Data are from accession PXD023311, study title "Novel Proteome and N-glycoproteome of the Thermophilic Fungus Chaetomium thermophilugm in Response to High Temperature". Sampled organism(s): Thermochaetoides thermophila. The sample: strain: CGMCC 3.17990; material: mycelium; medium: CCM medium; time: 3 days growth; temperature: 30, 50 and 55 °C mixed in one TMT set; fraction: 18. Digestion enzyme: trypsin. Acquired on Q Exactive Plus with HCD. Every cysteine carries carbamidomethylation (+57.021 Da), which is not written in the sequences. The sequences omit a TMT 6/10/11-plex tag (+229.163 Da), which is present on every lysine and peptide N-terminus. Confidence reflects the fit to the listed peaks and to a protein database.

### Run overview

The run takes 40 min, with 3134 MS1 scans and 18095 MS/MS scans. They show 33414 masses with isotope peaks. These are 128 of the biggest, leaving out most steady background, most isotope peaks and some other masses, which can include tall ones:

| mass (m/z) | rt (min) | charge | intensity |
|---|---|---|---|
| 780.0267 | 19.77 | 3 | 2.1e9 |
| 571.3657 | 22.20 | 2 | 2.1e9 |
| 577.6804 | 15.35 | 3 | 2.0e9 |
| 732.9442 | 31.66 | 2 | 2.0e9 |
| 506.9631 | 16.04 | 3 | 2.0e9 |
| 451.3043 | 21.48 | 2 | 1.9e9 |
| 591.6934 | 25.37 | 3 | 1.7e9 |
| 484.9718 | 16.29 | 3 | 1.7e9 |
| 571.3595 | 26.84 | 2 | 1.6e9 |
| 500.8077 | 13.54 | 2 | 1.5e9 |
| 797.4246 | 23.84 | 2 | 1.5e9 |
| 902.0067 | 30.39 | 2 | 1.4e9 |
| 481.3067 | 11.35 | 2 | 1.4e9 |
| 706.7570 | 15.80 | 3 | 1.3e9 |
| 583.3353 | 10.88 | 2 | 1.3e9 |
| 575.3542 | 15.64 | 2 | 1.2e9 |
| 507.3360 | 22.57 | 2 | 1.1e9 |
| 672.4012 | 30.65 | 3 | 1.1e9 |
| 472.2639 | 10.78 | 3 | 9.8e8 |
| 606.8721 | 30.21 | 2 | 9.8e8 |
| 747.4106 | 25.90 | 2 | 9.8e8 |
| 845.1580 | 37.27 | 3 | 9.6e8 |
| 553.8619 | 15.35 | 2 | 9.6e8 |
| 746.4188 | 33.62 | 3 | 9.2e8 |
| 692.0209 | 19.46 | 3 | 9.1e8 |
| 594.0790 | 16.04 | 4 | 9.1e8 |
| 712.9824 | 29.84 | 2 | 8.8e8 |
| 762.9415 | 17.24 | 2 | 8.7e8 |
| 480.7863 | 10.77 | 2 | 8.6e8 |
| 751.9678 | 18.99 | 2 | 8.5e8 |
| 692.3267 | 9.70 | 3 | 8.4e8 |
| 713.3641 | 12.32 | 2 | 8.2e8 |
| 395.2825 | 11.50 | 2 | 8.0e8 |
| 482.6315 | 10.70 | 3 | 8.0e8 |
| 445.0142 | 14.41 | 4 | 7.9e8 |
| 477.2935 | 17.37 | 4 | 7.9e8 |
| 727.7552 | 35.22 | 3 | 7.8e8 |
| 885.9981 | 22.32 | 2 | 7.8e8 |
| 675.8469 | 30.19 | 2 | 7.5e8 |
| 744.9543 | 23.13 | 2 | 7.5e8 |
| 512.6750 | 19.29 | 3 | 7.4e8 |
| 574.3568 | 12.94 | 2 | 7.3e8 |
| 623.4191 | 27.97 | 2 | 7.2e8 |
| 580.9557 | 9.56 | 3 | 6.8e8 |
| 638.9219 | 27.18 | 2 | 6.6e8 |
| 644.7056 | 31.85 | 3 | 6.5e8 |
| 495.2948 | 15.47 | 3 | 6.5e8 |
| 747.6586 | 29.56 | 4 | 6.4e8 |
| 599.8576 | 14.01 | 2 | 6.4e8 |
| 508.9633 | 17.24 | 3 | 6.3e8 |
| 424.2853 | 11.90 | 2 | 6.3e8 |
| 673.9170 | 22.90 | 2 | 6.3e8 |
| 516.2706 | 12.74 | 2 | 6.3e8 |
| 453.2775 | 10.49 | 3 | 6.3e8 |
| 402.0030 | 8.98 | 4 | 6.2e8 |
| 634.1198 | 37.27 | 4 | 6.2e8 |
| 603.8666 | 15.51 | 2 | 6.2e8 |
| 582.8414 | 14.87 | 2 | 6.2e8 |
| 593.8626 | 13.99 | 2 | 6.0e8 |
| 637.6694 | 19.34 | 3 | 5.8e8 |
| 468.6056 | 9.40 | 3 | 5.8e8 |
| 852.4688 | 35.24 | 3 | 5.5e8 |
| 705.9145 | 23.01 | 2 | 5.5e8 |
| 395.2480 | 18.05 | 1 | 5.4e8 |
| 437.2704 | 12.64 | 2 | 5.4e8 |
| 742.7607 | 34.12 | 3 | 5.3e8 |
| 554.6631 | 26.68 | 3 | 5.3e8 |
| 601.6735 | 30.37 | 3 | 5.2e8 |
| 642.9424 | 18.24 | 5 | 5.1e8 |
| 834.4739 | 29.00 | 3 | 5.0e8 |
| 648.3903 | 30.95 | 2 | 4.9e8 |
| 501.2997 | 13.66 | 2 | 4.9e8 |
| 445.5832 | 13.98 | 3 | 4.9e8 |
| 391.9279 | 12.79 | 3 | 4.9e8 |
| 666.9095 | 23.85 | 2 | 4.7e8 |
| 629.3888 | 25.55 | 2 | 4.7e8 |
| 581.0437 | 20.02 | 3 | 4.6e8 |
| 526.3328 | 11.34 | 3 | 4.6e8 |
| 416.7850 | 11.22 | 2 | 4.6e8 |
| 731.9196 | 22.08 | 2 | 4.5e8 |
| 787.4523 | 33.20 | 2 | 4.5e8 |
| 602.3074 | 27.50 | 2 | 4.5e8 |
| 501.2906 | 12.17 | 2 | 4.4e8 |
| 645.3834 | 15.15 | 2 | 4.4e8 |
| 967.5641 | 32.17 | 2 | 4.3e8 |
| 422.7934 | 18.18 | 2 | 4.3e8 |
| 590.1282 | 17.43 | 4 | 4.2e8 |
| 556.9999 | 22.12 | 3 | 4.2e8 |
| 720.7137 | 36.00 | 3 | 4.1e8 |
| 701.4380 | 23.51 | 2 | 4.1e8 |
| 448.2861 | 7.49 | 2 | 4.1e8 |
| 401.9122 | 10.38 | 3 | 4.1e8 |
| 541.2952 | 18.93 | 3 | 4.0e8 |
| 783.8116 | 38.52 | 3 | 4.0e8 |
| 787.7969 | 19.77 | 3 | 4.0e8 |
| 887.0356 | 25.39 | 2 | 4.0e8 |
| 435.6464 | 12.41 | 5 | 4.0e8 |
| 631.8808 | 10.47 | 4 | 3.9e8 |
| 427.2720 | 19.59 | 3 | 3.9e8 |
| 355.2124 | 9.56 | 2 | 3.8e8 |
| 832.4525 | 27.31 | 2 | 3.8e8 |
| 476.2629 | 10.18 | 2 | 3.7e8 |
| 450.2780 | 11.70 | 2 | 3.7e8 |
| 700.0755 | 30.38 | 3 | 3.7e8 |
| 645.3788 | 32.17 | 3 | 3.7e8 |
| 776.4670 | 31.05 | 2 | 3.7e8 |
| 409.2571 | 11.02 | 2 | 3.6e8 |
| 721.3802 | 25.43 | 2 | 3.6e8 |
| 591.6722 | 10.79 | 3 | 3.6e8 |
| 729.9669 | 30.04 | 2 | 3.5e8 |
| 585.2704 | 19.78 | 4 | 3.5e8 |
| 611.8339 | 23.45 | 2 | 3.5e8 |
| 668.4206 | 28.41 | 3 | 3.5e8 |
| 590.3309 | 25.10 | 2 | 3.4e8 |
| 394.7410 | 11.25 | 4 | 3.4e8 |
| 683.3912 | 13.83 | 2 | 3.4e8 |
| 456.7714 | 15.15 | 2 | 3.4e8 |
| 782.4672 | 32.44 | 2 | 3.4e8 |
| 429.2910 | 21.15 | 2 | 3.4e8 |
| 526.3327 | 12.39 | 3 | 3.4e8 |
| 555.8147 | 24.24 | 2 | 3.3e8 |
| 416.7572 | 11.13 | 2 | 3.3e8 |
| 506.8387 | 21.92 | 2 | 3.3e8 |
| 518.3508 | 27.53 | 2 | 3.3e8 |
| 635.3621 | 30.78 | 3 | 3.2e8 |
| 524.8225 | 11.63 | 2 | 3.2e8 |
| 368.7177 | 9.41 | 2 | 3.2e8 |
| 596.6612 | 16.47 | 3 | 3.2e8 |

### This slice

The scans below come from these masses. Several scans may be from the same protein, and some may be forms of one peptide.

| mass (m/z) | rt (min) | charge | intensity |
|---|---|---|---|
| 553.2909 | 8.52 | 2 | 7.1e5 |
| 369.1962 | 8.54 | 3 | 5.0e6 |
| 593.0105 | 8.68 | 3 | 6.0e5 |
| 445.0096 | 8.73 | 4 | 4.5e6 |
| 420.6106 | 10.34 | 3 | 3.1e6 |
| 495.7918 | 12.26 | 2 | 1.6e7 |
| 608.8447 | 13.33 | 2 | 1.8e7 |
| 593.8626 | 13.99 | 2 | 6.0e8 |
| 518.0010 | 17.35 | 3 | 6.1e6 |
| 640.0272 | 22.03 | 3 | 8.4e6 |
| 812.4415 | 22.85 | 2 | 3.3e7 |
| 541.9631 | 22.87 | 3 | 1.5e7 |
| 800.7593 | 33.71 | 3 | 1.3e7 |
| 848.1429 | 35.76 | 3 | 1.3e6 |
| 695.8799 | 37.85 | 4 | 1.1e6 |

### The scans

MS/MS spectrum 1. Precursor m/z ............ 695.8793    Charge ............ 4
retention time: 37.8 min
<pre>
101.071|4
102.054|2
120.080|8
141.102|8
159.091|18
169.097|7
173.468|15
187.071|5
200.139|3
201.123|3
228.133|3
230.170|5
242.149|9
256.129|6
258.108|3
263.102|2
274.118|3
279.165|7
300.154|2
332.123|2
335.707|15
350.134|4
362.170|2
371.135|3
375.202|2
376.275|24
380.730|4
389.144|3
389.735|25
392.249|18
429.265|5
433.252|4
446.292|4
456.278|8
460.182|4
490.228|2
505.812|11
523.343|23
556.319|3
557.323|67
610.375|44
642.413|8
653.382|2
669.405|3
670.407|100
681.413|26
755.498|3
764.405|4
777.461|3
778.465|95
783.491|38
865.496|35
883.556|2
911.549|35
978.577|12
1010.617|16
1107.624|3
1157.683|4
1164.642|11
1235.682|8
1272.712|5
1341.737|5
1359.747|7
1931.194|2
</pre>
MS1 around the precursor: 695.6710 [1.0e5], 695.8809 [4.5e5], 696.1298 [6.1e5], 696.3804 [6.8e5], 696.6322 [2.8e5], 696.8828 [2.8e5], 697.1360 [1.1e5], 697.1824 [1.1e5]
Best candidate: AGAQIIQVFDSWAGELSPASFK, 0.99
Protein: Uroporphyrinogen decarboxylase (CTHT_0053660, G0SBI1, Chaetomium thermophilum)
Matched peaks: 101.07 = immonium Q; 102.05 = immonium E; 120.08 = immonium F; 141.10 = internal-PA-CO; 159.09 = immonium W; 169.10 = internal-PA; 187.07 = internal-GE; 200.14 = internal-QV-CO; 201.12 = internal-LS; 228.13 = internal-QV; 230.17 = intact tag; 242.15 = internal-QI; 256.13 = internal-SPA; 258.11 = internal-AGE; 263.10 = internal-FD; 274.12 = internal-SW; 300.15 = internal-GEL; 332.12 = internal-FDS-H2O; 350.13 = internal-FDS; 362.17 = internal-VFD; 371.14 = internal-DSW-H2O; 375.20 = internal-QVF; 376.28 = y_1; 380.73 = y_5-H2O^2+; 389.14 = internal-DSW; 389.74 = y_5^2+; 429.27 = b_3; 433.25 = y_6^2+; 460.18 = internal-DSWA; 490.23 = internal-QVFD; 523.34 = y_2; 557.32 = b_4; 610.38 = y_3; 642.41 = a_5; 653.38 = b_5-NH3; 670.41 = b_5; 681.41 = y_4; 755.50 = a_6; 778.47 = y_5; 783.49 = b_6; 865.50 = y_6; 883.56 = a_7; 911.55 = b_7; 978.58 = y_7; 1010.62 = b_8; 1107.62 = y_8; 1157.68 = b_9; 1164.64 = y_9; 1235.68 = y_10; 1272.71 = b_10; 1341.74 = b_11-H2O; 1359.75 = b_11

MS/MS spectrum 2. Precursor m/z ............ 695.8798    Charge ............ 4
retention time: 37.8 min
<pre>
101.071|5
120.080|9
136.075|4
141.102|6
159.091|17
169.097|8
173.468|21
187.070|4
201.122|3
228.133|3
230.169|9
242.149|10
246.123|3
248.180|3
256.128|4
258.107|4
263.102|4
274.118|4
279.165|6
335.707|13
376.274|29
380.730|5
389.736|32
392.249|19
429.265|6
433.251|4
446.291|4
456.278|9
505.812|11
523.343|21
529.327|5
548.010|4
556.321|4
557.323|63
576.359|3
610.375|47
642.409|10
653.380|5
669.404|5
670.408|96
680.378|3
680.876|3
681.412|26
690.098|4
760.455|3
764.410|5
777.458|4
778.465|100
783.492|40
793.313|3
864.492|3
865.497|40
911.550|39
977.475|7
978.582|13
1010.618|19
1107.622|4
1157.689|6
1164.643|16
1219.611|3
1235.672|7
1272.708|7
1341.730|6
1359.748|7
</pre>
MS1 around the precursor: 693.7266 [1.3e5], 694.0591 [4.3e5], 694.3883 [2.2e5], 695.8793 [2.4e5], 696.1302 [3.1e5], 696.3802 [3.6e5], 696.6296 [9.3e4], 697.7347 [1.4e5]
Same precursor as scan 1 and at about the same time. Recurring here: that scan's y_5, y_5^2+, y_6, y_6^2+, y_7, y_8, y_9 and y_10.
Best candidate: AGAQIIQVFDSWAGELSPASFK, 0.99
Protein: Uroporphyrinogen decarboxylase (CTHT_0053660, G0SBI1, Chaetomium thermophilum)
Matched peaks: 101.07 = immonium Q; 120.08 = immonium F; 141.10 = internal-PA-CO; 159.09 = immonium W; 169.10 = internal-PA; 187.07 = internal-GE; 201.12 = internal-LS; 228.13 = internal-QV; 230.17 = intact tag; 242.15 = internal-QI; 246.12 = internal-SW-CO; 256.13 = internal-SPA; 258.11 = internal-AGE; 263.10 = internal-FD; 274.12 = internal-SW; 376.27 = y_1; 380.73 = y_5-H2O^2+; 389.74 = y_5^2+; 429.27 = b_3; 433.25 = y_6^2+; 523.34 = y_2; 529.33 = a_4; 557.32 = b_4; 610.38 = y_3; 642.41 = a_5; 653.38 = b_5-NH3; 670.41 = b_5; 681.41 = y_4; 760.46 = y_5-H2O; 778.47 = y_5; 783.49 = b_6; 865.50 = y_6; 911.55 = b_7; 978.58 = y_7; 1010.62 = b_8; 1107.62 = y_8; 1157.69 = b_9; 1164.64 = y_9; 1235.67 = y_10; 1272.71 = b_10; 1341.73 = b_11-H2O; 1359.75 = b_11

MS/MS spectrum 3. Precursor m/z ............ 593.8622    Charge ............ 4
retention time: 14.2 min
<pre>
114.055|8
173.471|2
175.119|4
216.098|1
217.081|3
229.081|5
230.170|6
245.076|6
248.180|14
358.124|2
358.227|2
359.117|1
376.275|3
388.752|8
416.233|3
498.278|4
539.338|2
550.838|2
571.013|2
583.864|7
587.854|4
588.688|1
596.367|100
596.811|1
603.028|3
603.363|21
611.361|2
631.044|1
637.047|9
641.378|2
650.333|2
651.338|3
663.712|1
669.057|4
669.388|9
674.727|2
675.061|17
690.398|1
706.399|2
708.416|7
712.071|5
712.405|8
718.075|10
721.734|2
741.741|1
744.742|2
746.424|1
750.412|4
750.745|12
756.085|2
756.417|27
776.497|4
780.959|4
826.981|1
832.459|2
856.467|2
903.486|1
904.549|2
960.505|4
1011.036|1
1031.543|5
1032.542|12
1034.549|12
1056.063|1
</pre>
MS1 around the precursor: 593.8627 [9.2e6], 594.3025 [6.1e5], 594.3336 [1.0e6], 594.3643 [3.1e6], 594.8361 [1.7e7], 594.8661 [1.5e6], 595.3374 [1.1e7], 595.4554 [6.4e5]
Best candidate: unassigned

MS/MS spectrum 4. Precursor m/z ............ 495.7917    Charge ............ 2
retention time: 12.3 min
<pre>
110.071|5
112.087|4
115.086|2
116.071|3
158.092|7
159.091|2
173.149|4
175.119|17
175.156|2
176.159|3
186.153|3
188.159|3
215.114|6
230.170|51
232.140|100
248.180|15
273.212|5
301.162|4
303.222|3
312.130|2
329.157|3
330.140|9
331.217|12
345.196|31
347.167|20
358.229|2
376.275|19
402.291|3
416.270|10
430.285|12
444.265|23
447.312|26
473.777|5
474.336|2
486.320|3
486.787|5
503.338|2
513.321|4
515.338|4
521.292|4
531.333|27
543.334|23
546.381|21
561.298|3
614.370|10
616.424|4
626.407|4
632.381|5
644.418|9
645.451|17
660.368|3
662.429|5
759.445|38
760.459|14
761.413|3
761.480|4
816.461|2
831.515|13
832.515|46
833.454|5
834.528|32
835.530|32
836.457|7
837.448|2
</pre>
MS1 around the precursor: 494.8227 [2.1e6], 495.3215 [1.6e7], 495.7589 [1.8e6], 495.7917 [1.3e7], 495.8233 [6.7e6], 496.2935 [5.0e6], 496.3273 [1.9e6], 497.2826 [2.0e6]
Best candidate: TVTIN(+0.98)GR, 0.99
Protein: Argininosuccinate synthase (CTHT_0016030, G0S254, Chaetomium thermophilum)
Matched peaks: 112.09 = immonium R-NH3; 158.09 = y_1-NH3; 175.12 = y_1; 215.11 = y_2-NH3; 230.17 = intact tag; 232.14 = y_2; 303.22 = a_1; 329.16 = y_3-H2O; 330.14 = y_3-NH3; 331.22 = b_1; 347.17 = y_3; 402.29 = a_2; 430.29 = b_2; 486.79 = precursor-H2O^2+; 503.34 = a_3; 513.32 = b_3-H2O; 531.33 = b_3; 561.30 = y_5; 616.42 = a_4; 626.41 = b_4-H2O; 644.42 = b_4; 660.37 = y_6; 759.45 = b_5; 816.46 = b_6

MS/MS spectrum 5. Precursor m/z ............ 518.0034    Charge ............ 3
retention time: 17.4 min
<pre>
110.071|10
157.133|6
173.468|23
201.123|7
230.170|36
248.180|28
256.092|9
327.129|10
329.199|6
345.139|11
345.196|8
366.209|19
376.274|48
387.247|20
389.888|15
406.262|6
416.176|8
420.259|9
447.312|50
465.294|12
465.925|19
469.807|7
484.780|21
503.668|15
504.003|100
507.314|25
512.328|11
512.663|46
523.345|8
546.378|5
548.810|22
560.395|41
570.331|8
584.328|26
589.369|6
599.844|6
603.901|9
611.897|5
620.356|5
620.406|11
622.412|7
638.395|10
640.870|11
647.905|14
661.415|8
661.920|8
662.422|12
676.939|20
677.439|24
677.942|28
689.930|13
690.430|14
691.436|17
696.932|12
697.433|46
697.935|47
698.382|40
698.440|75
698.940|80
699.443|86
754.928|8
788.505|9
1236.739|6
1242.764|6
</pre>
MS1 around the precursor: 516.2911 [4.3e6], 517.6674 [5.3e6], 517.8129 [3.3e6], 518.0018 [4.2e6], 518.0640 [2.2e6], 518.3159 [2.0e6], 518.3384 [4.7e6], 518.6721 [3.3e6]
Best candidate: DKVQVFK as its M+1 isotope, 0.45
Protein: DUF3500 domain-containing protein (CTHT_0059850, G0SEV6, Chaetomium thermophilum), if the peptide is right
Matched peaks: 230.17 = intact tag; 345.20 = b_1; 376.27 = y_1; 465.29 = b_4^2+; 523.35 = y_2; 603.90 = y_6^2+; 622.41 = y_3

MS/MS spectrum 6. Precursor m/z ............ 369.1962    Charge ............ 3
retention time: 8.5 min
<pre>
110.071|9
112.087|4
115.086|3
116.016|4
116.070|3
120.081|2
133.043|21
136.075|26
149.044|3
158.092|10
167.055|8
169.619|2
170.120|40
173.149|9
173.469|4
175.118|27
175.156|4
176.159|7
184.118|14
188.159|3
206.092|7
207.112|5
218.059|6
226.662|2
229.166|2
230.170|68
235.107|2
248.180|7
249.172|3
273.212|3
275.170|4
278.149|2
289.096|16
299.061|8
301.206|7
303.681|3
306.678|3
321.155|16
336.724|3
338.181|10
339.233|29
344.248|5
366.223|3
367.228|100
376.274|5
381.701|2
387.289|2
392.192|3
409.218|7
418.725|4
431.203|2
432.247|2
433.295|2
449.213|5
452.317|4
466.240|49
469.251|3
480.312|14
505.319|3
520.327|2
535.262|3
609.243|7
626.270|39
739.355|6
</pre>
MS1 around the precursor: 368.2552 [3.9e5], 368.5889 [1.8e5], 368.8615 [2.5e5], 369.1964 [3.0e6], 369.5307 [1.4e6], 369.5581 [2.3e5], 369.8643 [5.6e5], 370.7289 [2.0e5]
Best candidate: HLCGAYR, 0.99
Protein: DUF3500 domain-containing protein (CTHT_0059850, G0SEV6, Chaetomium thermophilum)
Matched peaks: 110.07 = immonium H; 112.09 = immonium R-NH3; 133.04 = immonium C(cam); 136.08 = immonium Y; 158.09 = y_1-NH3; 175.12 = y_1; 184.12 = b_1^2+; 207.11 = internal-AY-CO; 218.06 = internal-CG; 230.17 = intact tag; 235.11 = internal-AY; 289.10 = internal-CGA; 321.16 = y_2-NH3; 338.18 = y_2; 339.23 = a_1; 367.23 = b_1; 392.19 = y_3-NH3; 409.22 = y_3; 449.21 = y_4-NH3; 452.32 = a_2; 466.24 = y_4; 480.31 = b_2; 609.24 = y_5-NH3; 626.27 = y_5; 739.36 = y_6

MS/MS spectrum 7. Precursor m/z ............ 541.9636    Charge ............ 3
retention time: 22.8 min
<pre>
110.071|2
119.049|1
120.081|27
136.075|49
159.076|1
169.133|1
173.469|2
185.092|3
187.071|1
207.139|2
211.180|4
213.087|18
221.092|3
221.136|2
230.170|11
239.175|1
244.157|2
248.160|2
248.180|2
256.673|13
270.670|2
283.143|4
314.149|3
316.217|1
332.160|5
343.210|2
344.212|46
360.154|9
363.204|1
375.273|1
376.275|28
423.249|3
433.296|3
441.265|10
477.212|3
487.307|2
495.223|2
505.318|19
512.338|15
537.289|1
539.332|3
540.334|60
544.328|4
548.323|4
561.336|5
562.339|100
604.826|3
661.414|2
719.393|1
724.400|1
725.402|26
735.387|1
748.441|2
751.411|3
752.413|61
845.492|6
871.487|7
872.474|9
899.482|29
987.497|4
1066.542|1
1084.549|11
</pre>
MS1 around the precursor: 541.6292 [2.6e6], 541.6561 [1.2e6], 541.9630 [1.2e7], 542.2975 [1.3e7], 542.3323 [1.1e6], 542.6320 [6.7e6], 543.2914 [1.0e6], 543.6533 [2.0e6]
Best candidate: NPVPDFYGEK, 0.99
Protein: Presequence translocated-associated motor subunit PAM17 (CTHT_0055970, G0SC53, Chaetomium thermophilum)
Matched peaks: 120.08 = immonium F; 136.08 = immonium Y; 159.08 = internal-GE-CO; 185.09 = internal-PD-CO; 187.07 = internal-GE; 213.09 = internal-PD; 221.09 = internal-YG; 230.17 = intact tag; 244.16 = y_2-H2O^2+; 316.22 = a_1; 344.21 = b_1; 360.15 = internal-PDF; 363.20 = y_4^2+; 376.28 = y_1; 441.27 = b_2; 487.31 = y_2-H2O; 505.32 = y_2; 512.34 = a_3; 540.33 = b_3; 544.33 = y_3-H2O; 562.34 = y_3; 725.40 = y_4; 735.39 = b_5-NH3; 752.41 = b_5; 871.49 = a_6; 872.47 = y_5; 899.48 = b_6; 987.50 = y_6; 1066.54 = y_7-H2O; 1084.55 = y_7

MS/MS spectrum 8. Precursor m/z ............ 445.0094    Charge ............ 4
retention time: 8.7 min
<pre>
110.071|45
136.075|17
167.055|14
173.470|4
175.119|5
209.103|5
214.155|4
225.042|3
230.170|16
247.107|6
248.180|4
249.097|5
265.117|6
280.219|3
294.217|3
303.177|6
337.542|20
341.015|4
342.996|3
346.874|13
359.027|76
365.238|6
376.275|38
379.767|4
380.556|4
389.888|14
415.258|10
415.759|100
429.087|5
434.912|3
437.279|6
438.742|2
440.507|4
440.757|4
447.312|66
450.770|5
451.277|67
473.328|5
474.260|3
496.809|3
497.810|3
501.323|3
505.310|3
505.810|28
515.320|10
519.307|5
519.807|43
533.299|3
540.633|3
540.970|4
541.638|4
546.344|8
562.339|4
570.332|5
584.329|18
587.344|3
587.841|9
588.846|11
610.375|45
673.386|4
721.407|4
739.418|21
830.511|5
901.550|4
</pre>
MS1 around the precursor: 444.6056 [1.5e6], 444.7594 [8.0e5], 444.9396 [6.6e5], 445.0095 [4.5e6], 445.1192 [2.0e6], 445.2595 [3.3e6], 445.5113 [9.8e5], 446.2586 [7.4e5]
Best candidate: KQDAHEYAK, 0.99
Protein: DUF3500 domain-containing protein (CTHT_0059850, G0SEV6, Chaetomium thermophilum)
Matched peaks: 110.07 = immonium H; 136.08 = immonium Y; 209.10 = internal-AH; 230.17 = intact tag; 294.22 = b_1^2+; 346.87 = b_5^3+; 376.28 = y_1; 389.89 = b_6^3+; 415.76 = b_3^2+; 438.74 = y_5^2+; 440.51 = precursor-H2O^4+; 440.76 = precursor-NH3^4+; 447.31 = y_2; 451.28 = b_4^2+; 474.26 = y_6^2+; 519.81 = b_5^2+; 584.33 = b_6^2+; 610.38 = y_3; 721.41 = y_4-H2O; 739.42 = y_4; 830.51 = b_3; 901.55 = b_4

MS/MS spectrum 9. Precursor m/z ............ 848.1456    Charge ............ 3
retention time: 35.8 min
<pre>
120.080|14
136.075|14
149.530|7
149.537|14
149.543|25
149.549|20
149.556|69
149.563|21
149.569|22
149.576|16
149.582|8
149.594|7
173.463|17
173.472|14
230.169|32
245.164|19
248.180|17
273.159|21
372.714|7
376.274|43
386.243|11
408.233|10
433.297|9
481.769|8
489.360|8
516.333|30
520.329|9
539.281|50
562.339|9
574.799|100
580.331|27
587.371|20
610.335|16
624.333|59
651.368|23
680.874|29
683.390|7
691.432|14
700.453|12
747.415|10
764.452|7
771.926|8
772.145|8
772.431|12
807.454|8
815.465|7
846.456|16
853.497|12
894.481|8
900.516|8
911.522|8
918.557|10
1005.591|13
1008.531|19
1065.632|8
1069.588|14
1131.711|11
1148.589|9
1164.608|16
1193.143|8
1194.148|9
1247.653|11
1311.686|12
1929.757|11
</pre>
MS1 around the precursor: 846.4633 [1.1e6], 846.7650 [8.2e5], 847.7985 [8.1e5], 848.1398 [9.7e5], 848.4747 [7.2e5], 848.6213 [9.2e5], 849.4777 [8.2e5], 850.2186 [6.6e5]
Best candidate: LTHYAFDAVLLSAFLAGM(+15.99)K, 0.90
Protein: DUF1748-domain-containing protein (CTHT_0017870, G0S2N5, Chaetomium thermophilum)
Matched peaks: 120.08 = immonium F; 136.08 = immonium Y; 230.17 = intact tag; 372.71 = b_4^2+; 376.27 = y_1; 408.23 = b_5^2+; 481.77 = b_6^2+; 516.33 = y_3-CH4SO; 539.28 = b_7^2+; 574.80 = b_8^2+; 580.33 = y_3; 587.37 = y_4-CH4SO; 624.33 = b_9^2+; 651.37 = y_4; 680.87 = b_10^2+; 700.45 = y_5-CH4SO; 764.45 = y_5; 771.93 = b_12-H2O^2+; 772.43 = b_12-H2O^2+ isotope; 815.47 = b_5; 911.52 = y_6; 918.56 = y_7-CH4SO; 1005.59 = y_8-CH4SO; 1069.59 = y_8; 1148.59 = b_8; 1247.65 = b_9

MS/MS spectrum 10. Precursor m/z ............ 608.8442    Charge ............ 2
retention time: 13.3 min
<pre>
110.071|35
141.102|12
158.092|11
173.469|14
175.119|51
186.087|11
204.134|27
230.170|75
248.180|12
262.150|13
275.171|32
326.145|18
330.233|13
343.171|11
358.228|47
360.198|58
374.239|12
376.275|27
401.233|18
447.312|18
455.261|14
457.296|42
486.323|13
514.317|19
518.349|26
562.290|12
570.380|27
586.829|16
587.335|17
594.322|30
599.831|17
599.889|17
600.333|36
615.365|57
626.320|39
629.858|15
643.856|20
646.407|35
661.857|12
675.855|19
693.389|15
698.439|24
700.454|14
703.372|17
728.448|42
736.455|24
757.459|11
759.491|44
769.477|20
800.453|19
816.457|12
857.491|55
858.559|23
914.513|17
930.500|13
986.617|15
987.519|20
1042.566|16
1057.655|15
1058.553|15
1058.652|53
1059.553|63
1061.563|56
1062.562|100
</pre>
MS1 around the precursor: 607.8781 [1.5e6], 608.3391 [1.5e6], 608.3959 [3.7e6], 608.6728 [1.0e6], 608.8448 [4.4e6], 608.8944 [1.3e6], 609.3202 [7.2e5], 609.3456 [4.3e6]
Best candidate: GNLTIEGQR, 0.99
Protein: Ribosomal RNA-processing protein 40 (CTHT_0008000, G0RZX8, Chaetomium thermophilum)
Matched peaks: 158.09 = y_1-NH3; 175.12 = y_1; 230.17 = intact tag; 343.17 = y_3-NH3; 360.20 = y_3; 401.23 = b_2; 486.32 = a_3; 514.32 = b_3; 600.33 = precursor-NH3^2+; 615.37 = b_4; 700.45 = a_5; 703.37 = y_6; 728.45 = b_5; 816.46 = y_7; 857.49 = b_6; 914.51 = b_7; 930.50 = y_8; 1042.57 = b_8

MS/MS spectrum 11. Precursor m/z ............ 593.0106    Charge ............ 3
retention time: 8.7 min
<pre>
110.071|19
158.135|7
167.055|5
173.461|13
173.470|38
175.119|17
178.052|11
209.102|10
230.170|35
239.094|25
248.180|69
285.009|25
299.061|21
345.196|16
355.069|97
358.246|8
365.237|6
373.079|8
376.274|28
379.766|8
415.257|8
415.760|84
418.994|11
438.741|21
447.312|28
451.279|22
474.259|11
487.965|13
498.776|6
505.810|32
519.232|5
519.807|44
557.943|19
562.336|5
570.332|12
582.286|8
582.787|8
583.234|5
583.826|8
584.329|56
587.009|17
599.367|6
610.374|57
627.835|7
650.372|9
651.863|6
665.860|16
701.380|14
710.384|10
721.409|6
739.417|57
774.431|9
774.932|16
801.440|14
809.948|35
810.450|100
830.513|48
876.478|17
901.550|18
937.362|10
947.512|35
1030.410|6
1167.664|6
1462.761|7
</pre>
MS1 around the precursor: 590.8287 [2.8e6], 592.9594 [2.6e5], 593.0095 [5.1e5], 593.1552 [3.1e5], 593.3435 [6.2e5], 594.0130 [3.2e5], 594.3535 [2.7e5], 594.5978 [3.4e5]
The same neutral mass as scan 8, in a different charge state and at about the same time. The peaks in common include that scan's b_5^2+, b_6^2+, y_1, y_2, y_3, y_4, y_5^2+ and y_6^2+.
Best candidate: KQDAHEYAK, 0.99
Protein: DUF3500 domain-containing protein (CTHT_0059850, G0SEV6, Chaetomium thermophilum)
Matched peaks: 110.07 = immonium H; 209.10 = internal-AH; 230.17 = intact tag; 358.25 = b_2^2+; 376.27 = y_1; 415.76 = b_3^2+; 438.74 = y_5^2+; 447.31 = y_2; 451.28 = b_4^2+; 474.26 = y_6^2+; 519.81 = b_5^2+; 584.33 = b_6^2+; 587.01 = precursor-H2O^3+; 610.37 = y_3; 665.86 = b_7^2+; 701.38 = b_8^2+; 721.41 = y_4-H2O; 739.42 = y_4; 830.51 = b_3; 876.48 = y_5; 901.55 = b_4; 947.51 = y_6

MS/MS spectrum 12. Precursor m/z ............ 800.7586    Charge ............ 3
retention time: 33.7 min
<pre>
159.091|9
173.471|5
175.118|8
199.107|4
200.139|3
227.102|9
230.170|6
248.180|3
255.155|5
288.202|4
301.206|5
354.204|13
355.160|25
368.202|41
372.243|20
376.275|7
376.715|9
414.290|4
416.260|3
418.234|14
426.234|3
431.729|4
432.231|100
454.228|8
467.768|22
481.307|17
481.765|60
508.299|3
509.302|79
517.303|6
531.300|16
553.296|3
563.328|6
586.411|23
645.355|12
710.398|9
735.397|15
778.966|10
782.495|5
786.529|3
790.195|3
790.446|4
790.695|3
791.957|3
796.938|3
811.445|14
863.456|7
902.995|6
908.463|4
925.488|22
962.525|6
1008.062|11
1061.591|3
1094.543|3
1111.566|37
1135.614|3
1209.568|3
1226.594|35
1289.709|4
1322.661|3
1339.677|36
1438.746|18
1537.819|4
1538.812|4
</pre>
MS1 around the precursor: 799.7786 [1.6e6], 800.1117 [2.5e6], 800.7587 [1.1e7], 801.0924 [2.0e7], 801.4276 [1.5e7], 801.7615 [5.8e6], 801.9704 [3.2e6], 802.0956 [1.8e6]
Best candidate: AAHPEQVVLDWNTFFQLR, 0.99
Protein: Presequence translocated-associated motor subunit PAM17 (CTHT_0055970, G0SC53, Chaetomium thermophilum)
Matched peaks: 159.09 = immonium W; 175.12 = y_1; 199.11 = internal-PE-CO; 227.10 = internal-PE; 230.17 = intact tag; 255.16 = b_3^2+; 288.20 = y_2; 301.21 = b_1; 355.16 = internal-PEQ; 368.20 = b_5^2+; 372.24 = b_2; 416.26 = y_3; 432.23 = b_6^2+; 454.23 = internal-PEQV; 481.31 = a_3; 481.77 = b_7^2+; 509.30 = b_3; 531.30 = b_8^2+; 553.30 = internal-PEQVV; 563.33 = y_4; 645.36 = b_10^2+; 710.40 = y_5; 735.40 = b_5; 811.45 = y_6; 863.46 = b_6; 908.46 = y_7-NH3; 925.49 = y_7; 962.53 = b_7; 1061.59 = b_8; 1094.54 = y_8-NH3; 1111.57 = y_8; 1209.57 = y_9-NH3; 1226.59 = y_9; 1289.71 = b_10; 1322.66 = y_10-NH3; 1339.68 = y_10; 1438.75 = y_11; 1537.82 = y_12; 1538.81 = y_12 isotope

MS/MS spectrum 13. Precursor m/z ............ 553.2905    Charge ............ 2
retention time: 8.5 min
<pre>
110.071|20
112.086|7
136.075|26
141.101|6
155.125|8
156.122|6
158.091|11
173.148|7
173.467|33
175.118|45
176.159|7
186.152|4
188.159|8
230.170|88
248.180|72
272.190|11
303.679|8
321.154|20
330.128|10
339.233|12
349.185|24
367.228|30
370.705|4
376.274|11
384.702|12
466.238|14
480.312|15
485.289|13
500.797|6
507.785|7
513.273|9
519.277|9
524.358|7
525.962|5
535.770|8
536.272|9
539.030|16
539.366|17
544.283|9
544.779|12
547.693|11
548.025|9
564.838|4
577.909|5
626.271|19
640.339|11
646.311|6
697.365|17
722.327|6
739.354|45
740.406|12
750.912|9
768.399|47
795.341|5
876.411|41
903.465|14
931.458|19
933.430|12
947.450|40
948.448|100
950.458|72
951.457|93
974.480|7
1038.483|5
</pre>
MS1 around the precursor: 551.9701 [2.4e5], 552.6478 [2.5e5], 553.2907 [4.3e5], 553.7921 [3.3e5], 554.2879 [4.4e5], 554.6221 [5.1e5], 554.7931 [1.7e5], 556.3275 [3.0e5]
Same neutral mass as scan 6, at another charge and at about the same time. Recurring here: that scan's b_1, b_2, y_1, y_4, y_5 and y_6.
Best candidate: HLCGAYR, 0.99
Protein: DUF3500 domain-containing protein (CTHT_0059850, G0SEV6, Chaetomium thermophilum)
Matched peaks: 110.07 = immonium H; 112.09 = immonium R-NH3; 136.08 = immonium Y; 158.09 = y_1-NH3; 175.12 = y_1; 230.17 = intact tag; 321.15 = y_2-NH3; 339.23 = a_1; 349.19 = b_4^2+; 367.23 = b_1; 384.70 = b_5^2+; 466.24 = y_4; 480.31 = b_2; 544.28 = precursor-H2O^2+; 544.78 = precursor-NH3^2+; 626.27 = y_5; 640.34 = b_3; 697.37 = b_4; 722.33 = y_6-NH3; 739.35 = y_6; 740.41 = a_5; 768.40 = b_5; 903.47 = a_6; 931.46 = b_6

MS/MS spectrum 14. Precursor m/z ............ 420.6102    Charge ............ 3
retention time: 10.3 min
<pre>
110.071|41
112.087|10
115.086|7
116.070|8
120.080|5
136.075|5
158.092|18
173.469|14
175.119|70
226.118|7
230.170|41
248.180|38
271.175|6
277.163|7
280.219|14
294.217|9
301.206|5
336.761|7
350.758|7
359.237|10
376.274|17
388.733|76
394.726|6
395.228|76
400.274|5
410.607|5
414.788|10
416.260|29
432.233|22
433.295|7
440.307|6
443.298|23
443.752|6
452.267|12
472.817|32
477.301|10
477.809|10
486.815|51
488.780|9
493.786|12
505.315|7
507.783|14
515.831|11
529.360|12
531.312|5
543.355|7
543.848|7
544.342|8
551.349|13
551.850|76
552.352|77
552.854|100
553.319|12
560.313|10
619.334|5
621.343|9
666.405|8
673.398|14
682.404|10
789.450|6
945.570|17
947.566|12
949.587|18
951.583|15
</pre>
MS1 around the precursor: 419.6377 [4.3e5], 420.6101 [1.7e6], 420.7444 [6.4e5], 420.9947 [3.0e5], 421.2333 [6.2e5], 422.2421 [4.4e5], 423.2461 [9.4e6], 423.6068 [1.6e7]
Best candidate: KIQGSIR, 0.99
Protein: Putative vps protein (CTHT_0005580, G0RY64, Chaetomium thermophilum)
Matched peaks: 112.09 = immonium R-NH3; 158.09 = y_1-NH3; 175.12 = y_1; 230.17 = intact tag; 271.18 = y_2-NH3; 294.22 = b_1^2+; 350.76 = b_2^2+; 414.79 = b_3^2+; 443.30 = b_4^2+; 477.81 = b_5-H2O^2+; 486.82 = b_5^2+; 543.36 = b_6^2+; 560.31 = y_5; 673.40 = y_6

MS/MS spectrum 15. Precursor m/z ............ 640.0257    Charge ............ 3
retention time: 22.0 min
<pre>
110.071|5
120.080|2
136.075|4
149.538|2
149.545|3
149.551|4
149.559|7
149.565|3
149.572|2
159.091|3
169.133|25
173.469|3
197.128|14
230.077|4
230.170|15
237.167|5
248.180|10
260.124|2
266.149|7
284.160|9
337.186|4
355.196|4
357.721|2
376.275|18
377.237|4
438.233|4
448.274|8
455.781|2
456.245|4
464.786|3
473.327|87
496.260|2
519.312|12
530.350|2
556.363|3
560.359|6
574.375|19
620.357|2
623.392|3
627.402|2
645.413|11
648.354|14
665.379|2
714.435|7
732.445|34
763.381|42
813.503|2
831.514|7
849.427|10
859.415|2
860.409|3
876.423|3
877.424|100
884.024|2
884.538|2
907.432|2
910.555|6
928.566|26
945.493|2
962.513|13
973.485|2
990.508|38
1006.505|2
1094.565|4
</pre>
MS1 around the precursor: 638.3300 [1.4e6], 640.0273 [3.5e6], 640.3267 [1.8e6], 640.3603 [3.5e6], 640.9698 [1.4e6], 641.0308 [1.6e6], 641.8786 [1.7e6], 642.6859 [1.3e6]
Best candidate: FAAEN(+0.98)NIPVSATPK, 0.98
Protein: Argininosuccinate synthase (CTHT_0016030, G0S254, Chaetomium thermophilum)
Matched peaks: 120.08 = immonium F; 169.13 = internal-PV-CO; 197.13 = internal-PV; 230.08 = internal-N(+0.98)N; 230.17 = intact tag; 237.17 = y_2^2+; 260.12 = internal-SAT; 266.15 = internal-PVS-H2O; 284.16 = internal-PVS; 355.20 = internal-PVSA; 357.72 = y_5-H2O^2+; 376.28 = y_1; 377.24 = b_1; 448.27 = b_2; 455.78 = y_7-H2O^2+; 456.25 = internal-PVSAT; 464.79 = y_7^2+; 473.33 = y_2; 519.31 = b_3; 556.36 = y_3-H2O; 574.38 = y_3; 620.36 = a_4; 627.40 = y_4-H2O; 645.41 = y_4; 648.35 = b_4; 714.44 = y_5-H2O; 732.45 = y_5; 763.38 = b_5; 813.50 = y_6-H2O; 831.51 = y_6; 849.43 = a_6; 859.42 = b_6-H2O; 877.42 = b_6; 910.56 = y_7-H2O; 928.57 = y_7; 962.51 = a_7; 973.49 = b_7-NH3; 990.51 = b_7

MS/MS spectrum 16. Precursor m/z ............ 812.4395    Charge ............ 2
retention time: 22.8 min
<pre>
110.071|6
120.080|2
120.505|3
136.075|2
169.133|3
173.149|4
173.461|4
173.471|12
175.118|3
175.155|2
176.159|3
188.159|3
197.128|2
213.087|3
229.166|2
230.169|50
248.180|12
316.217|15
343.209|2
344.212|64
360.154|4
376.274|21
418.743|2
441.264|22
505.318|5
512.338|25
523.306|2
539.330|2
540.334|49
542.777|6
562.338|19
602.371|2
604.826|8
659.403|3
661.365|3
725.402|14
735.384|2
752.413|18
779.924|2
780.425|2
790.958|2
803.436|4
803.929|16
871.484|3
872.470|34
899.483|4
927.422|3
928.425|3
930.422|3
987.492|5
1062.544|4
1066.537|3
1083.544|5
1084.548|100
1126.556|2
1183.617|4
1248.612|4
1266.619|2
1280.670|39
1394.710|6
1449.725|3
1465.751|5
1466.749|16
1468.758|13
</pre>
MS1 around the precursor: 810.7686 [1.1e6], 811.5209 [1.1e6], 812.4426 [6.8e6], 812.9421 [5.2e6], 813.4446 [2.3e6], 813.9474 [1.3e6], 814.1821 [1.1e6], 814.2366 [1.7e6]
Same neutral mass as scan 7, in a different charge state and at about the same time. Shared peaks include scan 7's b_6, y_1, y_2, y_3, y_4, y_5, y_6 and y_7.
Best candidate: NPVPDFYGEK, 0.99
Protein: Presequence translocated-associated motor subunit PAM17 (CTHT_0055970, G0SC53, Chaetomium thermophilum)
Matched peaks: 120.08 = immonium F; 136.08 = immonium Y; 169.13 = internal-PV-CO; 197.13 = internal-PV; 213.09 = internal-PD; 230.17 = intact tag; 316.22 = a_1; 344.21 = b_1; 360.15 = internal-PDF; 376.27 = y_1; 441.26 = b_2; 505.32 = y_2; 512.34 = a_3; 523.31 = b_3-NH3; 540.33 = b_3; 542.78 = y_7^2+; 562.34 = y_3; 725.40 = y_4; 735.38 = b_5-NH3; 752.41 = b_5; 803.44 = precursor-H2O^2+; 803.93 = precursor-NH3^2+; 871.48 = a_6; 872.47 = y_5; 899.48 = b_6; 987.49 = y_6; 1062.54 = b_7; 1066.54 = y_7-H2O; 1084.55 = y_7; 1183.62 = y_8; 1248.61 = b_9; 1280.67 = y_9

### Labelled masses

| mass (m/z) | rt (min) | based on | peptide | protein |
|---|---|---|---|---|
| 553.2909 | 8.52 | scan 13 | HLCGAYR | DUF3500 domain-containing protein (G0SEV6) |
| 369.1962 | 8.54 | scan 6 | HLCGAYR | DUF3500 domain-containing protein (G0SEV6) |
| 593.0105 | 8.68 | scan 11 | KQDAHEYAK | DUF3500 domain-containing protein (G0SEV6) |
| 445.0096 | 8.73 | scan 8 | KQDAHEYAK | DUF3500 domain-containing protein (G0SEV6) |
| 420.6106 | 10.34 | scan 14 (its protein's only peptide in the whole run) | KIQGSIR | Putative vps protein (G0RY64) (rests on one peptide) |
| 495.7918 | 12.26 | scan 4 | TVTIN(+0.98)GR | Argininosuccinate synthase (G0S254) |
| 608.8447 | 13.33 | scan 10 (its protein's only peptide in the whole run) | GNLTIEGQR | Ribosomal RNA-processing protein 40 (G0RZX8) (rests on one peptide) |
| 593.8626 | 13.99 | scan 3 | unlabelled | - |
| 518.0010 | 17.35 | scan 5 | DKVQVFK as its M+1 isotope (only a guess) | DUF3500 domain-containing protein (G0SEV6), if the peptide is right |
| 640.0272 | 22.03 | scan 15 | FAAEN(+0.98)NIPVSATPK | Argininosuccinate synthase (G0S254) |
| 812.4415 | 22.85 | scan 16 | NPVPDFYGEK | Presequence translocated-associated motor subunit PAM17 (G0SC53) |
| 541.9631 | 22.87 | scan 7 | NPVPDFYGEK | Presequence translocated-associated motor subunit PAM17 (G0SC53) |
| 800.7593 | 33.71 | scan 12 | AAHPEQVVLDWNTFFQLR | Presequence translocated-associated motor subunit PAM17 (G0SC53) |
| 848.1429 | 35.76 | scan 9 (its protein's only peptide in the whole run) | LTHYAFDAVLLSAFLAGM(+15.99)K | DUF1748-domain-containing protein (G0S2N5) (rests on one peptide) |
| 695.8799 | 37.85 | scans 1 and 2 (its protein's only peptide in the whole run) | AGAQIIQVFDSWAGELSPASFK | Uroporphyrinogen decarboxylase (G0SBI1) (rests on one peptide) |

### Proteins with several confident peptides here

- Scans 4 and 15: 2 peptides of Argininosuccinate synthase (CTHT_0016030, G0S254, Chaetomium thermophilum). These scans cover residues 188-201 and 553-559 of its 981 residues.
- Scans 6, 8, 11 and 13: 2 peptides of DUF3500 domain-containing protein (CTHT_0059850, G0SEV6, Chaetomium thermophilum). These scans cover residues 26-34 and 287-293 of its 425 residues. Scan 5 may belong here too.
- Scans 7, 12 and 16: 2 peptides of Presequence translocated-associated motor subunit PAM17 (CTHT_0055970, G0SC53, Chaetomium thermophilum). These scans cover residues 113-130 and 235-244 of its 269 residues.